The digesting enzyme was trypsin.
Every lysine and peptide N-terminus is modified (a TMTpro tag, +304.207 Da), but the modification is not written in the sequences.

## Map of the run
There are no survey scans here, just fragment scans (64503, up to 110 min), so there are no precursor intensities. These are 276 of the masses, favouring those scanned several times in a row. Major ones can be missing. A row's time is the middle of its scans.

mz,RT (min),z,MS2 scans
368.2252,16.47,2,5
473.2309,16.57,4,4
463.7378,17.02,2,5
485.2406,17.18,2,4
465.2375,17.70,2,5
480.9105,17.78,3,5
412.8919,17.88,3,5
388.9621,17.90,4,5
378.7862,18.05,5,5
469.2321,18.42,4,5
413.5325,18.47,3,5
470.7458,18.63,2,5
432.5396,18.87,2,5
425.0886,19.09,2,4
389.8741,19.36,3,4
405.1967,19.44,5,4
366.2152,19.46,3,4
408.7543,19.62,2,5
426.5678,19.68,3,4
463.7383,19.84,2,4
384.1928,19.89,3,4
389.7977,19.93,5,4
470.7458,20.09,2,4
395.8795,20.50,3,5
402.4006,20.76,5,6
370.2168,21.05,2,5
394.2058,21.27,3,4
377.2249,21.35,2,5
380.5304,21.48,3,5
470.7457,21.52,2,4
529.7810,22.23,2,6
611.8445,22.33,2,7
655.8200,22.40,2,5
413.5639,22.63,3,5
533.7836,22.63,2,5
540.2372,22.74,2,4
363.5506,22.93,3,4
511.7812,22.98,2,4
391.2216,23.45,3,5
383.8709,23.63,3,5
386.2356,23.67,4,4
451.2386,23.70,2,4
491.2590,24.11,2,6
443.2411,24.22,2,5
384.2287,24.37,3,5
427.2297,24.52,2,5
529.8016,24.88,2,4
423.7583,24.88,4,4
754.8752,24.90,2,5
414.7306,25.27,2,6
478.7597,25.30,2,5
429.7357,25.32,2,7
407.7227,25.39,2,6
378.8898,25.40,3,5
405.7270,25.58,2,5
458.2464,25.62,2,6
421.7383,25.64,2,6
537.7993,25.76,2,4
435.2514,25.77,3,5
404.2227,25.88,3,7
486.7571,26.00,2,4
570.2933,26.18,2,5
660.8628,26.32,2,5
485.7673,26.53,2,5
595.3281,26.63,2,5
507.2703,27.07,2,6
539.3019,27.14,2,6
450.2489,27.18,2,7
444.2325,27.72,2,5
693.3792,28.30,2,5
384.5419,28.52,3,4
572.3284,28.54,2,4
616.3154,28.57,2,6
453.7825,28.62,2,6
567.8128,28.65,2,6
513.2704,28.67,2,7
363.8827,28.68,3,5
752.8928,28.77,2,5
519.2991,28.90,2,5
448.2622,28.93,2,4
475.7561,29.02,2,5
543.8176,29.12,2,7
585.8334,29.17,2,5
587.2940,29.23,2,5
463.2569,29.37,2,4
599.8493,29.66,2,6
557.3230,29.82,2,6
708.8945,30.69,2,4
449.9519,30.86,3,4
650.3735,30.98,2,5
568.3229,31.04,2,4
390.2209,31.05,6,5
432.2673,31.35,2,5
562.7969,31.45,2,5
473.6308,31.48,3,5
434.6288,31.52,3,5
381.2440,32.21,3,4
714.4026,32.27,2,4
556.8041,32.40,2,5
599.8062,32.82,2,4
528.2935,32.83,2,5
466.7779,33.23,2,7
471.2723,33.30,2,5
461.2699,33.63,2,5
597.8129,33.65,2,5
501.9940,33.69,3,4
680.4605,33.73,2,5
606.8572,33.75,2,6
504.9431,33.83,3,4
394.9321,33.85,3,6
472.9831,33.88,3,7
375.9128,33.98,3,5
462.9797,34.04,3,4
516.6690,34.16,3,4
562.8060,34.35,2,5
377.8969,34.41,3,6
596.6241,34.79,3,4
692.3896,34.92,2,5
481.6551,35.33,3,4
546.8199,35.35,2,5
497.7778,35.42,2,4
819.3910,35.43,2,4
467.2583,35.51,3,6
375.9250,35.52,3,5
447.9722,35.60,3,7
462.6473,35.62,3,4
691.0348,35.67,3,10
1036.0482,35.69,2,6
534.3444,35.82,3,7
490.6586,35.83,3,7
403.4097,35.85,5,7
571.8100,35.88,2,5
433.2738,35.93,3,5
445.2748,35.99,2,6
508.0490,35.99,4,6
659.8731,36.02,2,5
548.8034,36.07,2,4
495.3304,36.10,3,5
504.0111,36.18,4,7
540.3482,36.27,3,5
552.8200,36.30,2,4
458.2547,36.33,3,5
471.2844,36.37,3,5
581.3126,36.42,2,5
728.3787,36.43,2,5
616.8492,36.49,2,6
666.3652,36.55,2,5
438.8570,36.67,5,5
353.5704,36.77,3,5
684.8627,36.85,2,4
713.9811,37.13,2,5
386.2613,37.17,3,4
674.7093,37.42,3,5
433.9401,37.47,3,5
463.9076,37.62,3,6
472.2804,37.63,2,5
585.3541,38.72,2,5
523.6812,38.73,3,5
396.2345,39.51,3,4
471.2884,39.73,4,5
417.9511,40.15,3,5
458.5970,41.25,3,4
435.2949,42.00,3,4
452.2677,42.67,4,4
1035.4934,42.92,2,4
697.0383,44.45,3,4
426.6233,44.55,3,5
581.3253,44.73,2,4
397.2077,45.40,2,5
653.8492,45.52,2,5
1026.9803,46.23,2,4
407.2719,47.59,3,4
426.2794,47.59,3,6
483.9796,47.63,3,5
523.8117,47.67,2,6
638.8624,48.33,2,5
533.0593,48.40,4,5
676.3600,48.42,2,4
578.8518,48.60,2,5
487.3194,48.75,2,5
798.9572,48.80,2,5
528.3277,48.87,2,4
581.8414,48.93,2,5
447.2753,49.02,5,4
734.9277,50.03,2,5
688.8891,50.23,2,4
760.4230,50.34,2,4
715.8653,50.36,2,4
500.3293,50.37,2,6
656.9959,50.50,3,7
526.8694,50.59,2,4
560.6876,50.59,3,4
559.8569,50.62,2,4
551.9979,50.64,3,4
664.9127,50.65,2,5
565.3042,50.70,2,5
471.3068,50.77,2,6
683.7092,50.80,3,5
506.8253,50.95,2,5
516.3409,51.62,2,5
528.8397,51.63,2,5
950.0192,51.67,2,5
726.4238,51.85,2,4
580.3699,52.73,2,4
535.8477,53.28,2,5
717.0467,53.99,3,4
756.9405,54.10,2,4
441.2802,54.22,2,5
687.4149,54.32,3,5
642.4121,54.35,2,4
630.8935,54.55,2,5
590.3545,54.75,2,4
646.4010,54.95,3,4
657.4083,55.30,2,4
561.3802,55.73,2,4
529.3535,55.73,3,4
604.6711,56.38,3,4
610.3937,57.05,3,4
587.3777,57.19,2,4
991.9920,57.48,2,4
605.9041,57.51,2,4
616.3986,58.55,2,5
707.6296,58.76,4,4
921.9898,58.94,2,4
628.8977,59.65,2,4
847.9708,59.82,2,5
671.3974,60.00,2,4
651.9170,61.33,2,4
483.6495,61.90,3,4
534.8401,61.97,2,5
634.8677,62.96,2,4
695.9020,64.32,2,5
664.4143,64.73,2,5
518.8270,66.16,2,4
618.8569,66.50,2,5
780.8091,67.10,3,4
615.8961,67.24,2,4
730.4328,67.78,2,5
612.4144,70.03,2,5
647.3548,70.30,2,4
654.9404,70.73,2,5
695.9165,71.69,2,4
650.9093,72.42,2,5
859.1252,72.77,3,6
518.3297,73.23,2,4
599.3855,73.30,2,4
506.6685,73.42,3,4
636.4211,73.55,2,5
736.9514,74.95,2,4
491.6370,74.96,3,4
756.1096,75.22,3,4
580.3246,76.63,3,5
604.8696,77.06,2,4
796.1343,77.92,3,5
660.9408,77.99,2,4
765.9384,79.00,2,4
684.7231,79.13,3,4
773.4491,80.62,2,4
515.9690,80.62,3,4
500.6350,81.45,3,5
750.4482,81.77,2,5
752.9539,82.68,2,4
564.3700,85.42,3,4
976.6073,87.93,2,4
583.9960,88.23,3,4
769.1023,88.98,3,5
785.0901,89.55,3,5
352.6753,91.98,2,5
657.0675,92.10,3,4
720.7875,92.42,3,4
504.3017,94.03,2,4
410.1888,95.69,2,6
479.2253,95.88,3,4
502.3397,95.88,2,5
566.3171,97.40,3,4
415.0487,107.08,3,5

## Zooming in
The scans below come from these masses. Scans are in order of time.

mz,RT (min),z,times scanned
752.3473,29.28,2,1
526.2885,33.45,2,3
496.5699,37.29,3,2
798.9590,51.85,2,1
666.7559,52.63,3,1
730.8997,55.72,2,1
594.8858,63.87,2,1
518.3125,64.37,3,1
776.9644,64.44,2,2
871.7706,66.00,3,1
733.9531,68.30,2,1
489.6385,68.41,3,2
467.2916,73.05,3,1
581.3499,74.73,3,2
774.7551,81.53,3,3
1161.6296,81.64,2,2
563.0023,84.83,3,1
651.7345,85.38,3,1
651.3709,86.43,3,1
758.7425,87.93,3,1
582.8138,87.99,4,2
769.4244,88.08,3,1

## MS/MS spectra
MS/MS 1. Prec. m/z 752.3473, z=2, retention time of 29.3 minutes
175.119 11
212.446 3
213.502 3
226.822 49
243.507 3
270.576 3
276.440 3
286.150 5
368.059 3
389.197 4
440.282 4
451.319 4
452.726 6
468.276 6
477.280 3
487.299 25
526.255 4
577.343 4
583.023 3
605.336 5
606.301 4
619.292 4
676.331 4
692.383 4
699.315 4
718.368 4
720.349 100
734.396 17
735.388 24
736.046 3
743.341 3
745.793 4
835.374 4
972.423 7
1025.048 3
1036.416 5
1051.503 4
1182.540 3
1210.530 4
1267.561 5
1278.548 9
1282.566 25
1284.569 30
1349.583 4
Call: YHSETEMM(ox)R
Match confidence: 85%
Could also be: YHSETEM(ox)MR (confidence 5%)
Too few site-determining ions to place the modification firmly.
What each peak is, taking the likeliest candidate:
175.119 11 y_1
212.446 3 ?
213.502 3 ?
226.822 49 ?
243.507 3 ?
270.576 3 ?
276.440 3 ?
286.150 5 ?
368.059 3 ?
389.197 4 y_3-64
440.282 4 a_1
451.319 4 ?
452.726 6 b_5-18^2
468.276 6 b_1
477.280 3 ?
487.299 25 ?
526.255 4 b_6^2
577.343 4 a_2
583.023 3 ?
605.336 5 b_2
606.301 4 ?
619.292 4 ?
676.331 4 ?
692.383 4 ?
699.315 4 ?
718.368 4 ?
720.349 100 precursor-64^2
734.396 17 ?
735.388 24 ?
736.046 3 ?
743.341 3 precursor-18^2
745.793 4 ?
835.374 4 ?
972.423 7 y_8-64
1025.048 3 ?
1036.416 5 y_8
1051.503 4 b_6
1182.540 3 b_7
1210.530 4 ?
1267.561 5 ?
1278.548 9 ?
1282.566 25 ?
1284.569 30 ?
1349.583 4 ?

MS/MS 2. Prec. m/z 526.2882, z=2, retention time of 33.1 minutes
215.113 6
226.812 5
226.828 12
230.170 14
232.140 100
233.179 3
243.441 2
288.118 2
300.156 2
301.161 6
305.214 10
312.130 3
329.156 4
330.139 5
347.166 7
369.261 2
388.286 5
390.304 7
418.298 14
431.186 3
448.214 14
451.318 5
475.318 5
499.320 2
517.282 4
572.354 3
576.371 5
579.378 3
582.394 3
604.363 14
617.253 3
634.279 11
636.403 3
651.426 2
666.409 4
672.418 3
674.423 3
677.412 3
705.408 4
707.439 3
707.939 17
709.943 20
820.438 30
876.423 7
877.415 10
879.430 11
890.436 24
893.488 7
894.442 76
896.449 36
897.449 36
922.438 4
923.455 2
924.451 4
Call: IGETN(deam)GR
Match confidence: 99%
What each peak is:
215.113 6 y_2-17
226.812 5 ?
226.828 12 ?
230.170 14 ?
232.140 100 y_2
233.179 3 ?
243.441 2 ?
288.118 2 GET internal
300.156 2 ?
301.161 6 ?
305.214 10 tag ion
312.130 3 ?
329.156 4 y_3-18
330.139 5 y_3-17
347.166 7 y_3
369.261 2 ?
388.286 5 ?
390.304 7 a_1
418.298 14 b_1
431.186 3 y_4-17
448.214 14 y_4
451.318 5 ?
475.318 5 b_2
499.320 2 ?
517.282 4 precursor-18^2
572.354 3 ?
576.371 5 a_3
579.378 3 ?
582.394 3 ?
604.363 14 b_3
617.253 3 y_6-17
634.279 11 y_6
636.403 3 ?
651.426 2 ?
666.409 4 ?
672.418 3 ?
674.423 3 ?
677.412 3 a_4
705.408 4 b_4
707.439 3 ?
707.939 17 ?
709.943 20 ?
820.438 30 b_5
876.423 7 ?
877.415 10 ?
879.430 11 ?
890.436 24 ?
893.488 7 ?
894.442 76 ?
896.449 36 ?
897.449 36 ?
922.438 4 ?
923.455 2 ?
924.451 4 ?

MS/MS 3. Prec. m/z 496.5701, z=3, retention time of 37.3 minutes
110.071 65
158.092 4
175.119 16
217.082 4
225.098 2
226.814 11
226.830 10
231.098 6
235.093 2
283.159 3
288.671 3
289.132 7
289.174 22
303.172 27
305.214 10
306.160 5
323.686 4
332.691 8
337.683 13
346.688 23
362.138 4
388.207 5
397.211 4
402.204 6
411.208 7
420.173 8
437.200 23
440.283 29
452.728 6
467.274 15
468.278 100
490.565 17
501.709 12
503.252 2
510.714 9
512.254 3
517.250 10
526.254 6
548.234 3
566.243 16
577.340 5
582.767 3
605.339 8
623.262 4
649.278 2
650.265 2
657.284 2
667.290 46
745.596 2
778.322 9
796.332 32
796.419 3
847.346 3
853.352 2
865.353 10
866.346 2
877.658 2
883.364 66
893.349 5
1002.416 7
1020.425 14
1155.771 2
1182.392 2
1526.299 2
Against scan 1, the neutral mass is about 15.99 Da lighter. Recurring here: scan 1's b_1, b_2, b_6^2 and y_1. Moved by the same mass: that scan's y_8 to 1020.425.
Call: YHSETEMMR
Match confidence: 99%
What each peak is:
110.071 65 Imm-H
158.092 4 y_1-17
175.119 16 y_1
217.082 4 SE internal
225.098 2 HS internal
226.814 11 ?
226.830 10 ?
231.098 6 ET internal
235.093 2 ?
283.159 3 ?
288.671 3 ?
289.132 7 y_2-17
289.174 22 ?
303.172 27 b_2^2
305.214 10 tag ion
306.160 5 y_2
323.686 4 ?
332.691 8 ?
337.683 13 b_3-18^2
346.688 23 b_3^2
362.138 4 TEM internal
388.207 5 ?
397.211 4 ?
402.204 6 b_4-18^2
411.208 7 b_4^2
420.173 8 y_3-17
437.200 23 y_3
440.283 29 a_1
452.728 6 b_5-18^2
467.274 15 ?
468.278 100 b_1
490.565 17 precursor-18^3
501.709 12 y_8-18^2
503.252 2 ?
510.714 9 y_8^2
512.254 3 ?
517.250 10 b_6-18^2
526.254 6 b_6^2
548.234 3 y_4-18
566.243 16 y_4
577.340 5 a_2
582.767 3 b_7-18^2
605.339 8 b_2
623.262 4 ?
649.278 2 y_5-18
650.265 2 y_5-17
657.284 2 ?
667.290 46 y_5
745.596 2 ?
778.322 9 y_6-18
796.332 32 y_6
796.419 3 ?
847.346 3 ?
853.352 2 ?
865.353 10 y_7-18
866.346 2 y_7-17
877.658 2 ?
883.364 66 y_7
893.349 5 ?
1002.416 7 y_8-18
1020.425 14 y_8
1155.771 2 ?
1182.392 2 ?
1526.299 2 ?

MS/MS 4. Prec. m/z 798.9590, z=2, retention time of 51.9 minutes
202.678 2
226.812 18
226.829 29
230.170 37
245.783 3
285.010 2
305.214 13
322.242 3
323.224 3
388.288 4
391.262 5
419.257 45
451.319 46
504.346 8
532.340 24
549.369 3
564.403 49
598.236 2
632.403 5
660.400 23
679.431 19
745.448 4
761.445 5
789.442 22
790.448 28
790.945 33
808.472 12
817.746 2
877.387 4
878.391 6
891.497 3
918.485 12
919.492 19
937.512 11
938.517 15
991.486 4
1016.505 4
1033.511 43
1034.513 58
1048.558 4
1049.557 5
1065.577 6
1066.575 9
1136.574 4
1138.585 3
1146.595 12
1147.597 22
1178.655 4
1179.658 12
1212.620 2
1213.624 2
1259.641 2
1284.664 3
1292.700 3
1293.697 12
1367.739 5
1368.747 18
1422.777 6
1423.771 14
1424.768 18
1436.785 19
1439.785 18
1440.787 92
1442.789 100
Call: NLQEEDIK
Match confidence: 99%
What each peak is:
202.678 2 ?
226.812 18 ?
226.829 29 ?
230.170 37 ?
245.783 3 ?
285.010 2 ?
305.214 13 tag ion
322.242 3 ?
323.224 3 ?
388.288 4 ?
391.262 5 a_1
419.257 45 b_1
451.319 46 y_1
504.346 8 a_2
532.340 24 b_2
549.369 3 ?
564.403 49 y_2
598.236 2 ?
632.403 5 a_3
660.400 23 b_3
679.431 19 y_3
745.448 4 ?
761.445 5 a_4
789.442 22 b_4
790.448 28 precursor-17^2
790.945 33 precursor-17^2 M+1
808.472 12 y_4
817.746 2 ?
877.387 4 ?
878.391 6 ?
891.497 3 ?
918.485 12 b_5
919.492 19 ?
937.512 11 y_5
938.517 15 ?
991.486 4 ?
1016.505 4 ?
1033.511 43 b_6
1034.513 58 ?
1048.558 4 ?
1049.557 5 ?
1065.577 6 y_6
1066.575 9 ?
1136.574 4 ?
1138.585 3 ?
1146.595 12 b_7
1147.597 22 ?
1178.655 4 y_7
1179.658 12 ?
1212.620 2 ?
1213.624 2 ?
1259.641 2 ?
1284.664 3 ?
1292.700 3 ?
1293.697 12 ?
1367.739 5 ?
1368.747 18 ?
1422.777 6 ?
1423.771 14 ?
1424.768 18 ?
1436.785 19 ?
1439.785 18 ?
1440.787 92 ?
1442.789 100 ?

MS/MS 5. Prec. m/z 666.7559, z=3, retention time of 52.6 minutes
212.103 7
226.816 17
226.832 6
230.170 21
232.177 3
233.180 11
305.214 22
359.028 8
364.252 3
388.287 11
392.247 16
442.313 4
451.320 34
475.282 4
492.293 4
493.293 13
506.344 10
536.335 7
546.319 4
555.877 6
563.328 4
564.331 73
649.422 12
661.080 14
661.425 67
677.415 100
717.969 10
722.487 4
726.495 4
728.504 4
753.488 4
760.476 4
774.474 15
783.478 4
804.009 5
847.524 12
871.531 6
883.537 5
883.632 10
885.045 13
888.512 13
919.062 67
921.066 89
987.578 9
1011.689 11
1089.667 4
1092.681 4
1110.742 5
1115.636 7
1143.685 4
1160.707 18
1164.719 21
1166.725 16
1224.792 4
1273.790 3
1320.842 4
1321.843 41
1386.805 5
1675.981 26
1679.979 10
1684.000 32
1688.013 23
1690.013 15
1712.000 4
Call: STALPNVQKK
Match confidence: 99%
What each peak is:
212.103 7 PN internal
226.816 17 ?
226.832 6 ?
230.170 21 ?
232.177 3 ?
233.180 11 ?
305.214 22 tag ion
359.028 8 ?
364.252 3 a_1
388.287 11 ?
392.247 16 b_1
442.313 4 y_2^2
451.320 34 y_1
475.282 4 b_2-18
492.293 4 ?
493.293 13 b_2
506.344 10 y_3^2
536.335 7 a_3
546.319 4 b_3-18
555.877 6 y_4^2
563.328 4 ?
564.331 73 b_3
649.422 12 a_4
661.080 14 precursor-17^3
661.425 67 y_6^2
677.415 100 b_4
717.969 10 y_7^2
722.487 4 ?
726.495 4 ?
728.504 4 ?
753.488 4 y_8^2
760.476 4 ?
774.474 15 b_5
783.478 4 ?
804.009 5 y_9^2
847.524 12 ?
871.531 6 PNVQK internal
883.537 5 ?
883.632 10 ?
885.045 13 ?
888.512 13 b_6
919.062 67 ?
921.066 89 ?
987.578 9 b_7
1011.689 11 y_3
1089.667 4 ?
1092.681 4 ?
1110.742 5 y_4
1115.636 7 b_8
1143.685 4 ?
1160.707 18 ?
1164.719 21 ?
1166.725 16 ?
1224.792 4 y_5
1273.790 3 ?
1320.842 4 ?
1321.843 41 y_6
1386.805 5 ?
1675.981 26 ?
1679.979 10 ?
1684.000 32 ?
1688.013 23 ?
1690.013 15 ?
1712.000 4 ?

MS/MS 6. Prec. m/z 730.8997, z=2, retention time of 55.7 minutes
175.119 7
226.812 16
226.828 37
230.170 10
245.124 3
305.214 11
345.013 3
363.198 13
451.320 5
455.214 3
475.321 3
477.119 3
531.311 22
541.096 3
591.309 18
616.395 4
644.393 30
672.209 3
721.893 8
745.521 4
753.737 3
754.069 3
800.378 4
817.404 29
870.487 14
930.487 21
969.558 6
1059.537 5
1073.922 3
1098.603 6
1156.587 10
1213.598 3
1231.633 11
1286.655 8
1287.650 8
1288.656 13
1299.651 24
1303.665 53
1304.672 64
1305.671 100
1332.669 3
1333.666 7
Call: PELPEVETSR
Match confidence: 99%
What each peak is:
175.119 7 y_1
226.812 16 ?
226.828 37 ?
230.170 10 ?
245.124 3 y_2-17
305.214 11 tag ion
345.013 3 ?
363.198 13 y_3
451.320 5 ?
455.214 3 PEVE internal
475.321 3 ?
477.119 3 ?
531.311 22 b_2
541.096 3 ?
591.309 18 y_5
616.395 4 a_3
644.393 30 b_3
672.209 3 ?
721.893 8 precursor-18^2
745.521 4 ?
753.737 3 ?
754.069 3 ?
800.378 4 y_7-17
817.404 29 y_7
870.487 14 b_5
930.487 21 y_8
969.558 6 b_6
1059.537 5 y_9
1073.922 3 ?
1098.603 6 b_7
1156.587 10 ?
1213.598 3 ?
1231.633 11 ?
1286.655 8 ?
1287.650 8 ?
1288.656 13 ?
1299.651 24 ?
1303.665 53 ?
1304.672 64 ?
1305.671 100 ?
1332.669 3 ?
1333.666 7 ?

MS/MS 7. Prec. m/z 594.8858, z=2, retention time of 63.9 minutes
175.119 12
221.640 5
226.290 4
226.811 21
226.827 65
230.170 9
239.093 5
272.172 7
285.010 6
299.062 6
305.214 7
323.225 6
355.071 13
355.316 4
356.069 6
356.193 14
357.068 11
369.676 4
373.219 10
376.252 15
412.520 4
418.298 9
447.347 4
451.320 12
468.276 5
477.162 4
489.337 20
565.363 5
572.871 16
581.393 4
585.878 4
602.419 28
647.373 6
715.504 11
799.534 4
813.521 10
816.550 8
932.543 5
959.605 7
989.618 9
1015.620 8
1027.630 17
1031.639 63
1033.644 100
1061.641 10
Call: ALILTPTR
Match confidence: 98%
What each peak is:
175.119 12 y_1
221.640 5 ?
226.290 4 ?
226.811 21 ?
226.827 65 ?
230.170 9 ?
239.093 5 ?
272.172 7 ?
285.010 6 ?
299.062 6 ?
305.214 7 tag ion
323.225 6 ?
355.071 13 ?
355.316 4 ?
356.069 6 ?
356.193 14 y_3-17
357.068 11 ?
369.676 4 ?
373.219 10 y_3
376.252 15 b_1
412.520 4 ?
418.298 9 ?
447.347 4 ?
451.320 12 ?
468.276 5 ?
477.162 4 ?
489.337 20 b_2
565.363 5 ?
572.871 16 ?
581.393 4 ?
585.878 4 precursor-18^2
602.419 28 b_3
647.373 6 ?
715.504 11 b_4
799.534 4 ?
813.521 10 y_7
816.550 8 b_5
932.543 5 ?
959.605 7 ?
989.618 9 ?
1015.620 8 ?
1027.630 17 ?
1031.639 63 ?
1033.644 100 ?
1061.641 10 ?

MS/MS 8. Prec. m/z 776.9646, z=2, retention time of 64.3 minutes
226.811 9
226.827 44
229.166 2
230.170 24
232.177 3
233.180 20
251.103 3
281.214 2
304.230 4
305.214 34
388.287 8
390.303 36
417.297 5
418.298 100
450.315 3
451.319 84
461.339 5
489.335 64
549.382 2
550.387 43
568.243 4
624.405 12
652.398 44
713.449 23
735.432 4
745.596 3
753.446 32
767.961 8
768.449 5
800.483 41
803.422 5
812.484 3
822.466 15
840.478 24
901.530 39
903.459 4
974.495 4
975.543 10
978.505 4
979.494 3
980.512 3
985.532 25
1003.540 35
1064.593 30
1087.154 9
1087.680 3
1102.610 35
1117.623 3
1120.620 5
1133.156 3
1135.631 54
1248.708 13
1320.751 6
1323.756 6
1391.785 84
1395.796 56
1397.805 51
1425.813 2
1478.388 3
Call: IAYTSYVK
Match confidence: 99%
What each peak is:
226.811 9 ?
226.827 44 ?
229.166 2 ?
230.170 24 ?
232.177 3 ?
233.180 20 ?
251.103 3 SY internal
281.214 2 ?
304.230 4 ?
305.214 34 tag ion
388.287 8 ?
390.303 36 a_1
417.297 5 ?
418.298 100 b_1
450.315 3 ?
451.319 84 y_1
461.339 5 a_2
489.335 64 b_2
549.382 2 ?
550.387 43 y_2
568.243 4 ?
624.405 12 a_3
652.398 44 b_3
713.449 23 y_3
735.432 4 b_4-18
745.596 3 ?
753.446 32 b_4
767.961 8 precursor-18^2
768.449 5 precursor-17^2
800.483 41 y_4
803.422 5 ?
812.484 3 a_5
822.466 15 b_5-18
840.478 24 b_5
901.530 39 y_5
903.459 4 ?
974.495 4 ?
975.543 10 a_6
978.505 4 ?
979.494 3 ?
980.512 3 ?
985.532 25 b_6-18
1003.540 35 b_6
1064.593 30 y_6
1087.154 9 ?
1087.680 3 ?
1102.610 35 b_7
1117.623 3 y_7-18
1120.620 5 ?
1133.156 3 ?
1135.631 54 y_7
1248.708 13 ?
1320.751 6 ?
1323.756 6 ?
1391.785 84 ?
1395.796 56 ?
1397.805 51 ?
1425.813 2 ?
1478.388 3 ?

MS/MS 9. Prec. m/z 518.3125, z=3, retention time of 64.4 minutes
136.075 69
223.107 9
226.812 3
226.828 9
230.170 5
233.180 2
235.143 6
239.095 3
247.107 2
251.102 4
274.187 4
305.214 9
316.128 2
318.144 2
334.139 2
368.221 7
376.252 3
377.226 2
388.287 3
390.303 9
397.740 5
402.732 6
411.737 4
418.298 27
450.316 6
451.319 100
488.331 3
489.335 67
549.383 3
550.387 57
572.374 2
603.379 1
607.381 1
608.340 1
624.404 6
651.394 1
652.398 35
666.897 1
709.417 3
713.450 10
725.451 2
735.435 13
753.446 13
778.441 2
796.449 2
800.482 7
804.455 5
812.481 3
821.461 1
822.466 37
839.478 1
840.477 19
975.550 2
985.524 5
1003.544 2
The same neutral mass as scan 8, in a different charge state and at about the same time. The peaks in common include scan 8's b_3, b_4, b_5, b_6, y_1, y_2, y_3 and y_4.
Call: IAYTSYVK
Match confidence: 99%
What each peak is:
136.075 69 Imm-Y
223.107 9 SY-28 internal
226.812 3 ?
226.828 9 ?
230.170 5 ?
233.180 2 ?
235.143 6 ?
239.095 3 ?
247.107 2 ?
251.102 4 SY internal
274.187 4 ?
305.214 9 tag ion
316.128 2 ?
318.144 2 ?
334.139 2 ?
368.221 7 ?
376.252 3 ?
377.226 2 ?
388.287 3 ?
390.303 9 a_1
397.740 5 ?
402.732 6 ?
411.737 4 ?
418.298 27 b_1
450.316 6 ?
451.319 100 y_1
488.331 3 ?
489.335 67 b_2
549.383 3 ?
550.387 57 y_2
572.374 2 ?
603.379 1 ?
607.381 1 ?
608.340 1 ?
624.404 6 a_3
651.394 1 ?
652.398 35 b_3
666.897 1 ?
709.417 3 ?
713.450 10 y_3
725.451 2 a_4
735.435 13 b_4-18
753.446 13 b_4
778.441 2 ?
796.449 2 ?
800.482 7 y_4
804.455 5 ?
812.481 3 a_5
821.461 1 ?
822.466 37 b_5-18
839.478 1 ?
840.477 19 b_5
975.550 2 a_6
985.524 5 b_6-18
1003.544 2 b_6

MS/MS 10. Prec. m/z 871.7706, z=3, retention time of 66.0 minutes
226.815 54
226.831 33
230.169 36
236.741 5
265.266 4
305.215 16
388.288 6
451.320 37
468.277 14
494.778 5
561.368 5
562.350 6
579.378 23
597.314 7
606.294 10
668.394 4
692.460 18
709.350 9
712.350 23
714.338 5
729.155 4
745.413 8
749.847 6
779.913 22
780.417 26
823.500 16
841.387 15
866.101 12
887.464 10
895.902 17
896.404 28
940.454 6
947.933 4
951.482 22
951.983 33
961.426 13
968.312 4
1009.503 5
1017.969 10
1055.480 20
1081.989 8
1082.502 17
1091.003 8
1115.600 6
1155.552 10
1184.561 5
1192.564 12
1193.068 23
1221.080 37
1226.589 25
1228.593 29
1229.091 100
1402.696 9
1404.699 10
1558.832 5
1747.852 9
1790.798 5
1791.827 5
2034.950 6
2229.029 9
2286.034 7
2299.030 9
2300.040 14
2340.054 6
Call: YEDEVDRESAYEMLQK
Match confidence: 99%
What each peak is:
226.815 54 ?
226.831 33 ?
230.169 36 ?
236.741 5 ?
265.266 4 ?
305.215 16 tag ion
388.288 6 ?
451.320 37 y_1
468.277 14 b_1
494.778 5 ?
561.368 5 y_2-18
562.350 6 y_2-17
579.378 23 y_2
597.314 7 b_2
606.294 10 b_7^2
668.394 4 ?
692.460 18 y_3
709.350 9 ?
712.350 23 b_3
714.338 5 b_9^2
729.155 4 ?
745.413 8 ?
749.847 6 b_10^2
779.913 22 y_10^2
780.417 26 y_10^2 M+1
823.500 16 y_4
841.387 15 b_4
866.101 12 precursor-17^3
887.464 10 ?
895.902 17 b_12^2
896.404 28 b_12^2 M+1
940.454 6 b_5
947.933 4 ?
951.482 22 y_13^2
951.983 33 y_13^2 M+1
961.426 13 b_13^2
968.312 4 ?
1009.503 5 ?
1017.969 10 b_14^2
1055.480 20 b_6
1081.989 8 b_15^2
1082.502 17 ?
1091.003 8 ?
1115.600 6 y_6
1155.552 10 ?
1184.561 5 ?
1192.564 12 ?
1193.068 23 ?
1221.080 37 ?
1226.589 25 ?
1228.593 29 ?
1229.091 100 ?
1402.696 9 y_9
1404.699 10 ?
1558.832 5 y_10
1747.852 9 ?
1790.798 5 b_12
1791.827 5 ?
2034.950 6 b_14
2229.029 9 ?
2286.034 7 ?
2299.030 9 ?
2300.040 14 ?
2340.054 6 ?

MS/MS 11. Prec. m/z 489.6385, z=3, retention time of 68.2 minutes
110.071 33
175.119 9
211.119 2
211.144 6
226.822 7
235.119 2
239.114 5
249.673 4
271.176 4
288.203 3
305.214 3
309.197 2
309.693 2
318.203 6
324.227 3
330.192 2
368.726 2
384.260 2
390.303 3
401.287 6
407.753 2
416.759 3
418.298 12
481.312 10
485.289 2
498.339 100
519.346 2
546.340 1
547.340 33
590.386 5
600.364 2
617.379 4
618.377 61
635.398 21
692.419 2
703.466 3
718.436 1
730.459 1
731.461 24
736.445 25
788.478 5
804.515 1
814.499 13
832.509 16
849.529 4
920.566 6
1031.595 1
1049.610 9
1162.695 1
Call: LEAITHPLIR
Match confidence: 99%
What each peak is:
110.071 33 Imm-H
175.119 9 y_1
211.119 2 TH-28 internal
211.144 6 PL internal
226.822 7 ?
235.119 2 HP internal
239.114 5 TH internal
249.673 4 y_4^2
271.176 4 y_2-17
288.203 3 y_2
305.214 3 tag ion
309.197 2 ?
309.693 2 ?
318.203 6 y_5^2
324.227 3 PLI internal
330.192 2 ?
368.726 2 y_6^2
384.260 2 y_3-17
390.303 3 a_1
401.287 6 y_3
407.753 2 ?
416.759 3 y_7-17^2
418.298 12 b_1
481.312 10 y_4-17
485.289 2 b_6^2
498.339 100 y_4
519.346 2 a_2
546.340 1 ?
547.340 33 b_2
590.386 5 a_3
600.364 2 b_3-18
617.379 4 ?
618.377 61 b_3
635.398 21 y_5
692.419 2 ?
703.466 3 a_4
718.436 1 y_6-18
730.459 1 ?
731.461 24 b_4
736.445 25 y_6
788.478 5 ?
804.515 1 a_5
814.499 13 b_5-18
832.509 16 b_5
849.529 4 y_7
920.566 6 y_8
1031.595 1 y_9-18
1049.610 9 y_9
1162.695 1 ?

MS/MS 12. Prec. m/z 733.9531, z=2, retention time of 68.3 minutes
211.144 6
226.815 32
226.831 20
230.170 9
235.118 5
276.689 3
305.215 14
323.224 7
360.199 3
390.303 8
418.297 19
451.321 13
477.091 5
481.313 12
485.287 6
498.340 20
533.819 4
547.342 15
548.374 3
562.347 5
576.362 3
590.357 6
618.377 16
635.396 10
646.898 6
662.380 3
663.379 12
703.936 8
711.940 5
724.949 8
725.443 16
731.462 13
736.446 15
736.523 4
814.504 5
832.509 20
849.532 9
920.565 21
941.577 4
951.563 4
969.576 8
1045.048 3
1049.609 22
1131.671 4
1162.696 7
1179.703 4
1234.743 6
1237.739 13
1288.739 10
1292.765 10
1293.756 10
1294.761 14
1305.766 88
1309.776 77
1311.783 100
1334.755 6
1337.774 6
Same neutral mass as scan 11, at another charge and at about the same time. The peaks in common include that scan's b_5, b_6^2, y_4, y_5, y_6, y_7, y_8 and y_9.
Call: LEAITHPLIR
Match confidence: 99%
What each peak is:
211.144 6 ?
226.815 32 ?
226.831 20 ?
230.170 9 ?
235.118 5 ?
276.689 3 ?
305.215 14 tag ion
323.224 7 ?
360.199 3 ?
390.303 8 a_1
418.297 19 b_1
451.321 13 ?
477.091 5 ?
481.313 12 y_4-17
485.287 6 b_6^2
498.340 20 y_4
533.819 4 b_7^2
547.342 15 b_2
548.374 3 ?
562.347 5 ?
576.362 3 ?
590.357 6 b_8^2
618.377 16 b_3
635.396 10 y_5
646.898 6 b_9^2
662.380 3 ?
663.379 12 ?
703.936 8 ?
711.940 5 ?
724.949 8 precursor-18^2
725.443 16 precursor-17^2
731.462 13 b_4
736.446 15 y_6
736.523 4 ?
814.504 5 b_5-18
832.509 20 b_5
849.532 9 y_7
920.565 21 y_8
941.577 4 a_6
951.563 4 b_6-18
969.576 8 b_6
1045.048 3 ?
1049.609 22 y_9
1131.671 4 ?
1162.696 7 ?
1179.703 4 b_8
1234.743 6 ?
1237.739 13 ?
1288.739 10 ?
1292.765 10 ?
1293.756 10 ?
1294.761 14 ?
1305.766 88 ?
1309.776 77 ?
1311.783 100 ?
1334.755 6 ?
1337.774 6 ?

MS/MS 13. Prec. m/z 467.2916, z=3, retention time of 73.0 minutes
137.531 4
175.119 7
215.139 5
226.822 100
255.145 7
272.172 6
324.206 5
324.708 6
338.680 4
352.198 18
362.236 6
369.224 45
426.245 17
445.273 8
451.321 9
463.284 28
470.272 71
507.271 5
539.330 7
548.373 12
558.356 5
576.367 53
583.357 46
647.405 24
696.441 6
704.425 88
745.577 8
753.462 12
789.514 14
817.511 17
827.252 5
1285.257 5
Call: GTLAGLITPPR
Match confidence: 99%
What each peak is:
137.531 4 ?
175.119 7 y_1
215.139 5 TL internal
226.822 100 ?
255.145 7 y_2-17
272.172 6 y_2
324.206 5 ?
324.708 6 ?
338.680 4 ?
352.198 18 y_3-17
362.236 6 b_1
369.224 45 y_3
426.245 17 ?
445.273 8 b_2-18
451.321 9 ?
463.284 28 b_2
470.272 71 y_4
507.271 5 ?
539.330 7 ?
548.373 12 a_3
558.356 5 b_3-18
576.367 53 b_3
583.357 46 y_5
647.405 24 b_4
696.441 6 y_6
704.425 88 b_5
745.577 8 ?
753.462 12 y_7
789.514 14 a_6
817.511 17 b_6
827.252 5 ?
1285.257 5 ?

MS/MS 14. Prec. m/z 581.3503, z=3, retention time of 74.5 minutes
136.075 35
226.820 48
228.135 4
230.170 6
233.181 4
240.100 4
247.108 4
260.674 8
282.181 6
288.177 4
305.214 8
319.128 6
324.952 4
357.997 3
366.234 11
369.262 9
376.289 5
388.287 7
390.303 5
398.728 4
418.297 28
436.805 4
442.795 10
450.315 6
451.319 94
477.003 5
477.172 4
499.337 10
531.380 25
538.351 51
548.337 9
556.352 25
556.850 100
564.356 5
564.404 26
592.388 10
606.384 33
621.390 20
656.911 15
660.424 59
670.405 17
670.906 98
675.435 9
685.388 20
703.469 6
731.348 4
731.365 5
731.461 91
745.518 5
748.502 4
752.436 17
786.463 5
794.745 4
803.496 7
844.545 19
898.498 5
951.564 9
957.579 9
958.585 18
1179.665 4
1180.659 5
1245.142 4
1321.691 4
Call: LIEAINVM(ox)SK
Match confidence: 99%
What each peak is:
136.075 35 ?
226.820 48 ?
228.135 4 ?
230.170 6 ?
233.181 4 ?
240.100 4 ?
247.108 4 ?
260.674 8 y_2-18^2
282.181 6 ?
288.177 4 ?
305.214 8 tag ion
319.128 6 ?
324.952 4 ?
357.997 3 ?
366.234 11 ?
369.262 9 ?
376.289 5 ?
388.287 7 ?
390.303 5 a_1
398.728 4 ?
418.297 28 b_1
436.805 4 ?
442.795 10 ?
450.315 6 ?
451.319 94 y_1
477.003 5 ?
477.172 4 ?
499.337 10 ?
531.380 25 b_2
538.351 51 y_2
548.337 9 ?
556.352 25 ?
556.850 100 ?
564.356 5 ?
564.404 26 ?
592.388 10 ?
606.384 33 ?
621.390 20 y_3-64
656.911 15 ?
660.424 59 b_3
670.405 17 ?
670.906 98 ?
675.435 9 ?
685.388 20 y_3
703.469 6 a_4
731.348 4 ?
731.365 5 ?
731.461 91 b_4
745.518 5 ?
748.502 4 ?
752.436 17 ?
786.463 5 ?
794.745 4 ?
803.496 7 ?
844.545 19 b_5
898.498 5 y_5
951.564 9 ?
957.579 9 ?
958.585 18 b_6
1179.665 4 ?
1180.659 5 ?
1245.142 4 ?
1321.691 4 ?

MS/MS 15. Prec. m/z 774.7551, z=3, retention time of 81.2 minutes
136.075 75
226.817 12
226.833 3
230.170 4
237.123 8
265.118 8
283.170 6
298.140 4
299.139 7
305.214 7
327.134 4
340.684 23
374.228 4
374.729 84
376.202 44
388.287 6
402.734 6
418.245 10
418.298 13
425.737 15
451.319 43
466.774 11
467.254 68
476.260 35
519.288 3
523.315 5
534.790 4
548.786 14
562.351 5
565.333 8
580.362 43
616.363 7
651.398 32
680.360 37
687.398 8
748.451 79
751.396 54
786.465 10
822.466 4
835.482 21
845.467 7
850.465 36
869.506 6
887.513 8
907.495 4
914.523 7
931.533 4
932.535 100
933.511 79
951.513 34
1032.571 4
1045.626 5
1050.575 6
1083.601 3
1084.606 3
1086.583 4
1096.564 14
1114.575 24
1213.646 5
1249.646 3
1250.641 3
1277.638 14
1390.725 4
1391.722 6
Call: LM(ox)DAVTYYLPSPAEK
Match confidence: 99%
What each peak is:
136.075 75 Imm-Y
226.817 12 ?
226.833 3 ?
230.170 4 ?
237.123 8 TY-28 internal
265.118 8 TY internal
283.170 6 ?
298.140 4 PAE internal
299.139 7 YY-28 internal
305.214 7 tag ion
327.134 4 YY internal
340.684 23 ?
374.228 4 ?
374.729 84 y_4^2
376.202 44 ?
388.287 6 ?
402.734 6 ?
418.245 10 y_5^2
418.298 13 b_1
425.737 15 ?
451.319 43 y_1
466.774 11 y_6^2
467.254 68 ?
476.260 35 ?
519.288 3 ?
523.315 5 y_7^2
534.790 4 ?
548.786 14 ?
562.351 5 y_2-18
565.333 8 b_2
580.362 43 y_2
616.363 7 b_3-64
651.398 32 y_3
680.360 37 b_3
687.398 8 b_4-64
748.451 79 y_4
751.396 54 b_4
786.465 10 b_5-64
822.466 4 a_5
835.482 21 y_5
845.467 7 ?
850.465 36 b_5
869.506 6 ?
887.513 8 b_6-64
907.495 4 ?
914.523 7 y_6-18
931.533 4 ?
932.535 100 y_6
933.511 79 ?
951.513 34 b_6
1032.571 4 ?
1045.626 5 y_7
1050.575 6 b_7-64
1083.601 3 ?
1084.606 3 ?
1086.583 4 a_7
1096.564 14 b_7-18
1114.575 24 b_7
1213.646 5 b_8-64
1249.646 3 a_8
1250.641 3 a_8 M+1
1277.638 14 b_8
1390.725 4 b_9
1391.722 6 b_9 M+1

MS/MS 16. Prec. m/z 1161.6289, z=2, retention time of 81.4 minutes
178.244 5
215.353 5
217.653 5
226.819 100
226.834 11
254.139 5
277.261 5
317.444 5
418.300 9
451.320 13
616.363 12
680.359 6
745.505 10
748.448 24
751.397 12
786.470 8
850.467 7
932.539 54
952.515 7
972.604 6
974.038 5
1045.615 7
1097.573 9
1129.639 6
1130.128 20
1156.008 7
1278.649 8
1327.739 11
Same neutral mass as scan 15, in a different charge state and at about the same time. Shared peaks include that scan's b_1, b_3, b_4, b_5, y_1, y_4, y_6 and y_7.
Call: LM(ox)DAVTYYLPSPAEK
Match confidence: 99%
What each peak is:
178.244 5 ?
215.353 5 ?
217.653 5 ?
226.819 100 ?
226.834 11 ?
254.139 5 ?
277.261 5 ?
317.444 5 ?
418.300 9 b_1
451.320 13 y_1
616.363 12 b_3-64
680.359 6 b_3
745.505 10 ?
748.448 24 y_4
751.397 12 b_4
786.470 8 b_5-64
850.467 7 b_5
932.539 54 y_6
952.515 7 ?
972.604 6 ?
974.038 5 ?
1045.615 7 y_7
1097.573 9 ?
1129.639 6 precursor-64^2
1130.128 20 ?
1156.008 7 ?
1278.649 8 ?
1327.739 11 ?

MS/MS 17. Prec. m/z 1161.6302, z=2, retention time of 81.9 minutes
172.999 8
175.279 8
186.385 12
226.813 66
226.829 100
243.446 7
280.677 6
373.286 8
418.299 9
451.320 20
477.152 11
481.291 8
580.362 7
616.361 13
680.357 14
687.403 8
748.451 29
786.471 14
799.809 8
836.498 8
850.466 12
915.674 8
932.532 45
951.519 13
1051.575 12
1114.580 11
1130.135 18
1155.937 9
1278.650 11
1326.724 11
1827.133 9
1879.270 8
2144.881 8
Same neutral mass as scan 15, in a different charge state. Shared peaks include scan 15's b_3, b_5, b_6, b_7, y_1, y_2, y_4 and y_6.
Call: LM(ox)DAVTYYLPSPAEK
Match confidence: 99%
What each peak is:
172.999 8 ?
175.279 8 ?
186.385 12 ?
226.813 66 ?
226.829 100 ?
243.446 7 ?
280.677 6 ?
373.286 8 ?
418.299 9 b_1
451.320 20 y_1
477.152 11 ?
481.291 8 ?
580.362 7 y_2
616.361 13 b_3-64
680.357 14 b_3
687.403 8 b_4-64
748.451 29 y_4
786.471 14 b_5-64
799.809 8 ?
836.498 8 ?
850.466 12 b_5
915.674 8 ?
932.532 45 y_6
951.519 13 b_6
1051.575 12 ?
1114.580 11 b_7
1130.135 18 ?
1155.937 9 ?
1278.650 11 ?
1326.724 11 b_9-64
1827.133 9 ?
1879.270 8 ?
2144.881 8 ?

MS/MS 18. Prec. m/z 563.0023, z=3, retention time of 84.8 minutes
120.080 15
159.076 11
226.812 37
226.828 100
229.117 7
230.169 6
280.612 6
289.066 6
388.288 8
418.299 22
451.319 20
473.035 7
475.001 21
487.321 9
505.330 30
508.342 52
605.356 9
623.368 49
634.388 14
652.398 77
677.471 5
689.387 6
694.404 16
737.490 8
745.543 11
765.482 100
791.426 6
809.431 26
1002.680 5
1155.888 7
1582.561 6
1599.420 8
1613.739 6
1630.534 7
Call: ISFLIDADGK
Match confidence: 99%
What each peak is:
120.080 15 Imm-F
159.076 11 ?
226.812 37 ?
226.828 100 ?
229.117 7 ID internal
230.169 6 ?
280.612 6 ?
289.066 6 ?
388.288 8 ?
418.299 22 b_1
451.319 20 y_1
473.035 7 ?
475.001 21 ?
487.321 9 b_2-18
505.330 30 b_2
508.342 52 y_2
605.356 9 y_3-18
623.368 49 y_3
634.388 14 b_3-18
652.398 77 b_3
677.471 5 ?
689.387 6 ?
694.404 16 y_4
737.490 8 a_4
745.543 11 ?
765.482 100 b_4
791.426 6 y_5-18
809.431 26 y_5
1002.680 5 ?
1155.888 7 ?
1582.561 6 ?
1599.420 8 ?
1613.739 6 ?
1630.534 7 ?

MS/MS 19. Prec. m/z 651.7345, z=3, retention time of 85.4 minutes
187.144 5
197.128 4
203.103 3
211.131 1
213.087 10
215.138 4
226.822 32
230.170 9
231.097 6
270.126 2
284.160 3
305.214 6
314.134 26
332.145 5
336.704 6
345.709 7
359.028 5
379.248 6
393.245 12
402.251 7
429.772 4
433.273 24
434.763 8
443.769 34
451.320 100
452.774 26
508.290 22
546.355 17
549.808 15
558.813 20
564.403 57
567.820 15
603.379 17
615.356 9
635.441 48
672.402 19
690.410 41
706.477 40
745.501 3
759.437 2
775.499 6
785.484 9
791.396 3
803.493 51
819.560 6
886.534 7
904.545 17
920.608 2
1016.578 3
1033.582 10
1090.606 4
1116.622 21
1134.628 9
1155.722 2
Call: QIGSLTETLAAIK
Match confidence: 99%
What each peak is:
187.144 5 LT-28 internal
197.128 4 LT-18 internal
203.103 3 TE-28 internal
211.131 1 ?
213.087 10 TE-18 internal
215.138 4 LT internal
226.822 32 ?
230.170 9 ?
231.097 6 TE internal
270.126 2 ?
284.160 3 ?
305.214 6 tag ion
314.134 26 TET-18 internal
332.145 5 TET internal
336.704 6 ?
345.709 7 ?
359.028 5 ?
379.248 6 ?
393.245 12 ?
402.251 7 ?
429.772 4 ?
433.273 24 b_1
434.763 8 ?
443.769 34 ?
451.320 100 y_1
452.774 26 ?
508.290 22 ?
546.355 17 b_2
549.808 15 ?
558.813 20 ?
564.403 57 y_2
567.820 15 ?
603.379 17 b_3
615.356 9 ?
635.441 48 y_3
672.402 19 b_4-18
690.410 41 b_4
706.477 40 y_4
745.501 3 ?
759.437 2 ?
775.499 6 a_5
785.484 9 b_5-18
791.396 3 ?
803.493 51 b_5
819.560 6 y_5
886.534 7 b_6-18
904.545 17 b_6
920.608 2 y_6
1016.578 3 ?
1033.582 10 b_7
1090.606 4 ?
1116.622 21 b_8-18
1134.628 9 b_8
1155.722 2 ?

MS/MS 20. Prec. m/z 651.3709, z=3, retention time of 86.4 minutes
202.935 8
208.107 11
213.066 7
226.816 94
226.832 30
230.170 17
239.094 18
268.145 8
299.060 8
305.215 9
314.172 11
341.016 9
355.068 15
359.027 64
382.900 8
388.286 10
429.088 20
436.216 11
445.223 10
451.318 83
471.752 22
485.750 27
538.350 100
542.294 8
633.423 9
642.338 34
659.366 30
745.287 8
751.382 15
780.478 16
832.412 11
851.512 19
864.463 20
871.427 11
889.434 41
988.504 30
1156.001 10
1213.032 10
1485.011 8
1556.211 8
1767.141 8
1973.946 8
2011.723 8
Call: SSYW(kyn)GVLAELSK
Match confidence: 90%
What each peak is:
202.935 8 ?
208.107 11 ?
213.066 7 ?
226.816 94 ?
226.832 30 ?
230.170 17 ?
239.094 18 ?
268.145 8 ?
299.060 8 ?
305.215 9 tag ion
314.172 11 LAE internal
341.016 9 ?
355.068 15 ?
359.027 64 ?
382.900 8 ?
388.286 10 ?
429.088 20 ?
436.216 11 ?
445.223 10 ?
451.318 83 y_1
471.752 22 ?
485.750 27 ?
538.350 100 y_2
542.294 8 ?
633.423 9 y_3-18
642.338 34 b_3
659.366 30 ?
745.287 8 ?
751.382 15 ?
780.478 16 y_4
832.412 11 b_4
851.512 19 y_5
864.463 20 ?
871.427 11 b_5-18
889.434 41 b_5
988.504 30 b_6
1156.001 10 ?
1213.032 10 ?
1485.011 8 ?
1556.211 8 ?
1767.141 8 ?
1973.946 8 ?
2011.723 8 ?

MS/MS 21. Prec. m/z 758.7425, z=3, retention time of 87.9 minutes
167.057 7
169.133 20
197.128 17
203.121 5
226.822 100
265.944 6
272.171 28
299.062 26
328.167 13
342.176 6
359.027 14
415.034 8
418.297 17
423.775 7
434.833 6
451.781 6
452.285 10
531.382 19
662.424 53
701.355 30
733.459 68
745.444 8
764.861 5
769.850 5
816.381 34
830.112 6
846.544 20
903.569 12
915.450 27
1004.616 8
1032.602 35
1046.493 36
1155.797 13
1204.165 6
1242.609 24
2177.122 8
Call: LLMAIGEPVMVDTAQEPR
Match confidence: 99%
What each peak is:
167.057 7 ?
169.133 20 PV-28 internal
197.128 17 PV internal
203.121 5 ?
226.822 100 ?
265.944 6 ?
272.171 28 y_2
299.062 26 ?
328.167 13 PVM internal
342.176 6 y_6-18^2
359.027 14 ?
415.034 8 ?
418.297 17 b_1
423.775 7 ?
434.833 6 ?
451.781 6 ?
452.285 10 ?
531.382 19 b_2
662.424 53 b_3
701.355 30 y_6
733.459 68 b_4
745.444 8 ?
764.861 5 ?
769.850 5 ?
816.381 34 y_7
830.112 6 ?
846.544 20 b_5
903.569 12 b_6
915.450 27 y_8
1004.616 8 a_7
1032.602 35 b_7
1046.493 36 y_9
1155.797 13 ?
1204.165 6 ?
1242.609 24 y_11
2177.122 8 ?

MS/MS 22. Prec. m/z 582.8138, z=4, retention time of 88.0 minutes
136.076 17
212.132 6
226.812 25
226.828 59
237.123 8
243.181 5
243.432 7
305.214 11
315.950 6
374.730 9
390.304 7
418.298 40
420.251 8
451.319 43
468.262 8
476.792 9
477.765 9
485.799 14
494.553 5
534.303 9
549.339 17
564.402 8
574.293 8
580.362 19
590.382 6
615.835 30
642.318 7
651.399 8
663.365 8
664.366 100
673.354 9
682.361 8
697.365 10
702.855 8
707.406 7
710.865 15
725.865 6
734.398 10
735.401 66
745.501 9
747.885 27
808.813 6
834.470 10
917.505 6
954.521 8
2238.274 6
Call: not identified

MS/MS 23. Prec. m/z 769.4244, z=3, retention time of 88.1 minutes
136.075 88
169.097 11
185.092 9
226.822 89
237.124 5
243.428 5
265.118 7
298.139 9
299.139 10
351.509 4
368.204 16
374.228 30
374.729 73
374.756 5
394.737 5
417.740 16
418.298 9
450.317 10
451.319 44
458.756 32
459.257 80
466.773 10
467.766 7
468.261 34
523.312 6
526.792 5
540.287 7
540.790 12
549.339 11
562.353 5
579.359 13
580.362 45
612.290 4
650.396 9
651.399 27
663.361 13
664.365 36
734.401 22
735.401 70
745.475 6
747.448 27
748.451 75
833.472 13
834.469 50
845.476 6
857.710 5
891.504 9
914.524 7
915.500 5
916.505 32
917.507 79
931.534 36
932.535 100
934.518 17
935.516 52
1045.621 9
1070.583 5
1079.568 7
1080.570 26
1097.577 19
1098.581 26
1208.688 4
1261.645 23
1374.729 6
Against scan 16, the neutral mass is about 15.99 Da lighter. Shared peaks include scan 16's b_1, y_1, y_4, y_6 and y_7. Shifted by that mass: scan 16's b_3 to 664.365, b_4 to 735.401, b_5 to 834.469.
Call: LMDAVTYYLPSPAEK
Match confidence: 99%
What each peak is:
136.075 88 Imm-Y
169.097 11 PA internal
185.092 9 PS internal
226.822 89 ?
237.124 5 TY-28 internal
243.428 5 ?
265.118 7 TY internal
298.139 9 PAE internal
299.139 10 ?
351.509 4 ?
368.204 16 ?
374.228 30 ?
374.729 73 y_4^2
374.756 5 ?
394.737 5 ?
417.740 16 ?
418.298 9 b_1
450.317 10 ?
451.319 44 y_1
458.756 32 ?
459.257 80 ?
466.773 10 y_6^2
467.766 7 ?
468.261 34 ?
523.312 6 y_7^2
526.792 5 ?
540.287 7 ?
540.790 12 ?
549.339 11 b_2
562.353 5 y_2-18
579.359 13 ?
580.362 45 y_2
612.290 4 ?
650.396 9 ?
651.399 27 y_3
663.361 13 ?
664.365 36 b_3
734.401 22 ?
735.401 70 b_4
745.475 6 ?
747.448 27 ?
748.451 75 y_4
833.472 13 ?
834.469 50 b_5
845.476 6 ?
857.710 5 ?
891.504 9 ?
914.524 7 y_6-18
915.500 5 ?
916.505 32 ?
917.507 79 b_6-18
931.534 36 ?
932.535 100 y_6
934.518 17 ?
935.516 52 b_6
1045.621 9 y_7
1070.583 5 a_7
1079.568 7 ?
1080.570 26 b_7-18
1097.577 19 ?
1098.581 26 b_7
1208.688 4 y_8
1261.645 23 b_8
1374.729 6 b_9

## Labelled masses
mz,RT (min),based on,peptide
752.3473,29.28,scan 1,YHSETEMM(ox)R (site uncertain)
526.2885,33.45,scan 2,IGETN(deam)GR
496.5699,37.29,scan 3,YHSETEMMR
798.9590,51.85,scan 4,NLQEEDIK
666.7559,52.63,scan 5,STALPNVQKK
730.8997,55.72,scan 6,PELPEVETSR
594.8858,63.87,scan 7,ALILTPTR
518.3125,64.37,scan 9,IAYTSYVK
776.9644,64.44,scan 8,IAYTSYVK
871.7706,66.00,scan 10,YEDEVDRESAYEMLQK
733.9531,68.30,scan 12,LEAITHPLIR
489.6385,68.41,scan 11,LEAITHPLIR
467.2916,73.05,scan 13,GTLAGLITPPR
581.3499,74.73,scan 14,LIEAINVM(ox)SK
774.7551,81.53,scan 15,LM(ox)DAVTYYLPSPAEK
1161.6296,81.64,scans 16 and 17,LM(ox)DAVTYYLPSPAEK
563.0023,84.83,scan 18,ISFLIDADGK
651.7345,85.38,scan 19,QIGSLTETLAAIK
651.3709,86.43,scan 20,SSYW(kyn)GVLAELSK
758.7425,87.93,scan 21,LLMAIGEPVMVDTAQEPR
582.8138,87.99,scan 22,unknown
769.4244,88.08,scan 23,LMDAVTYYLPSPAEK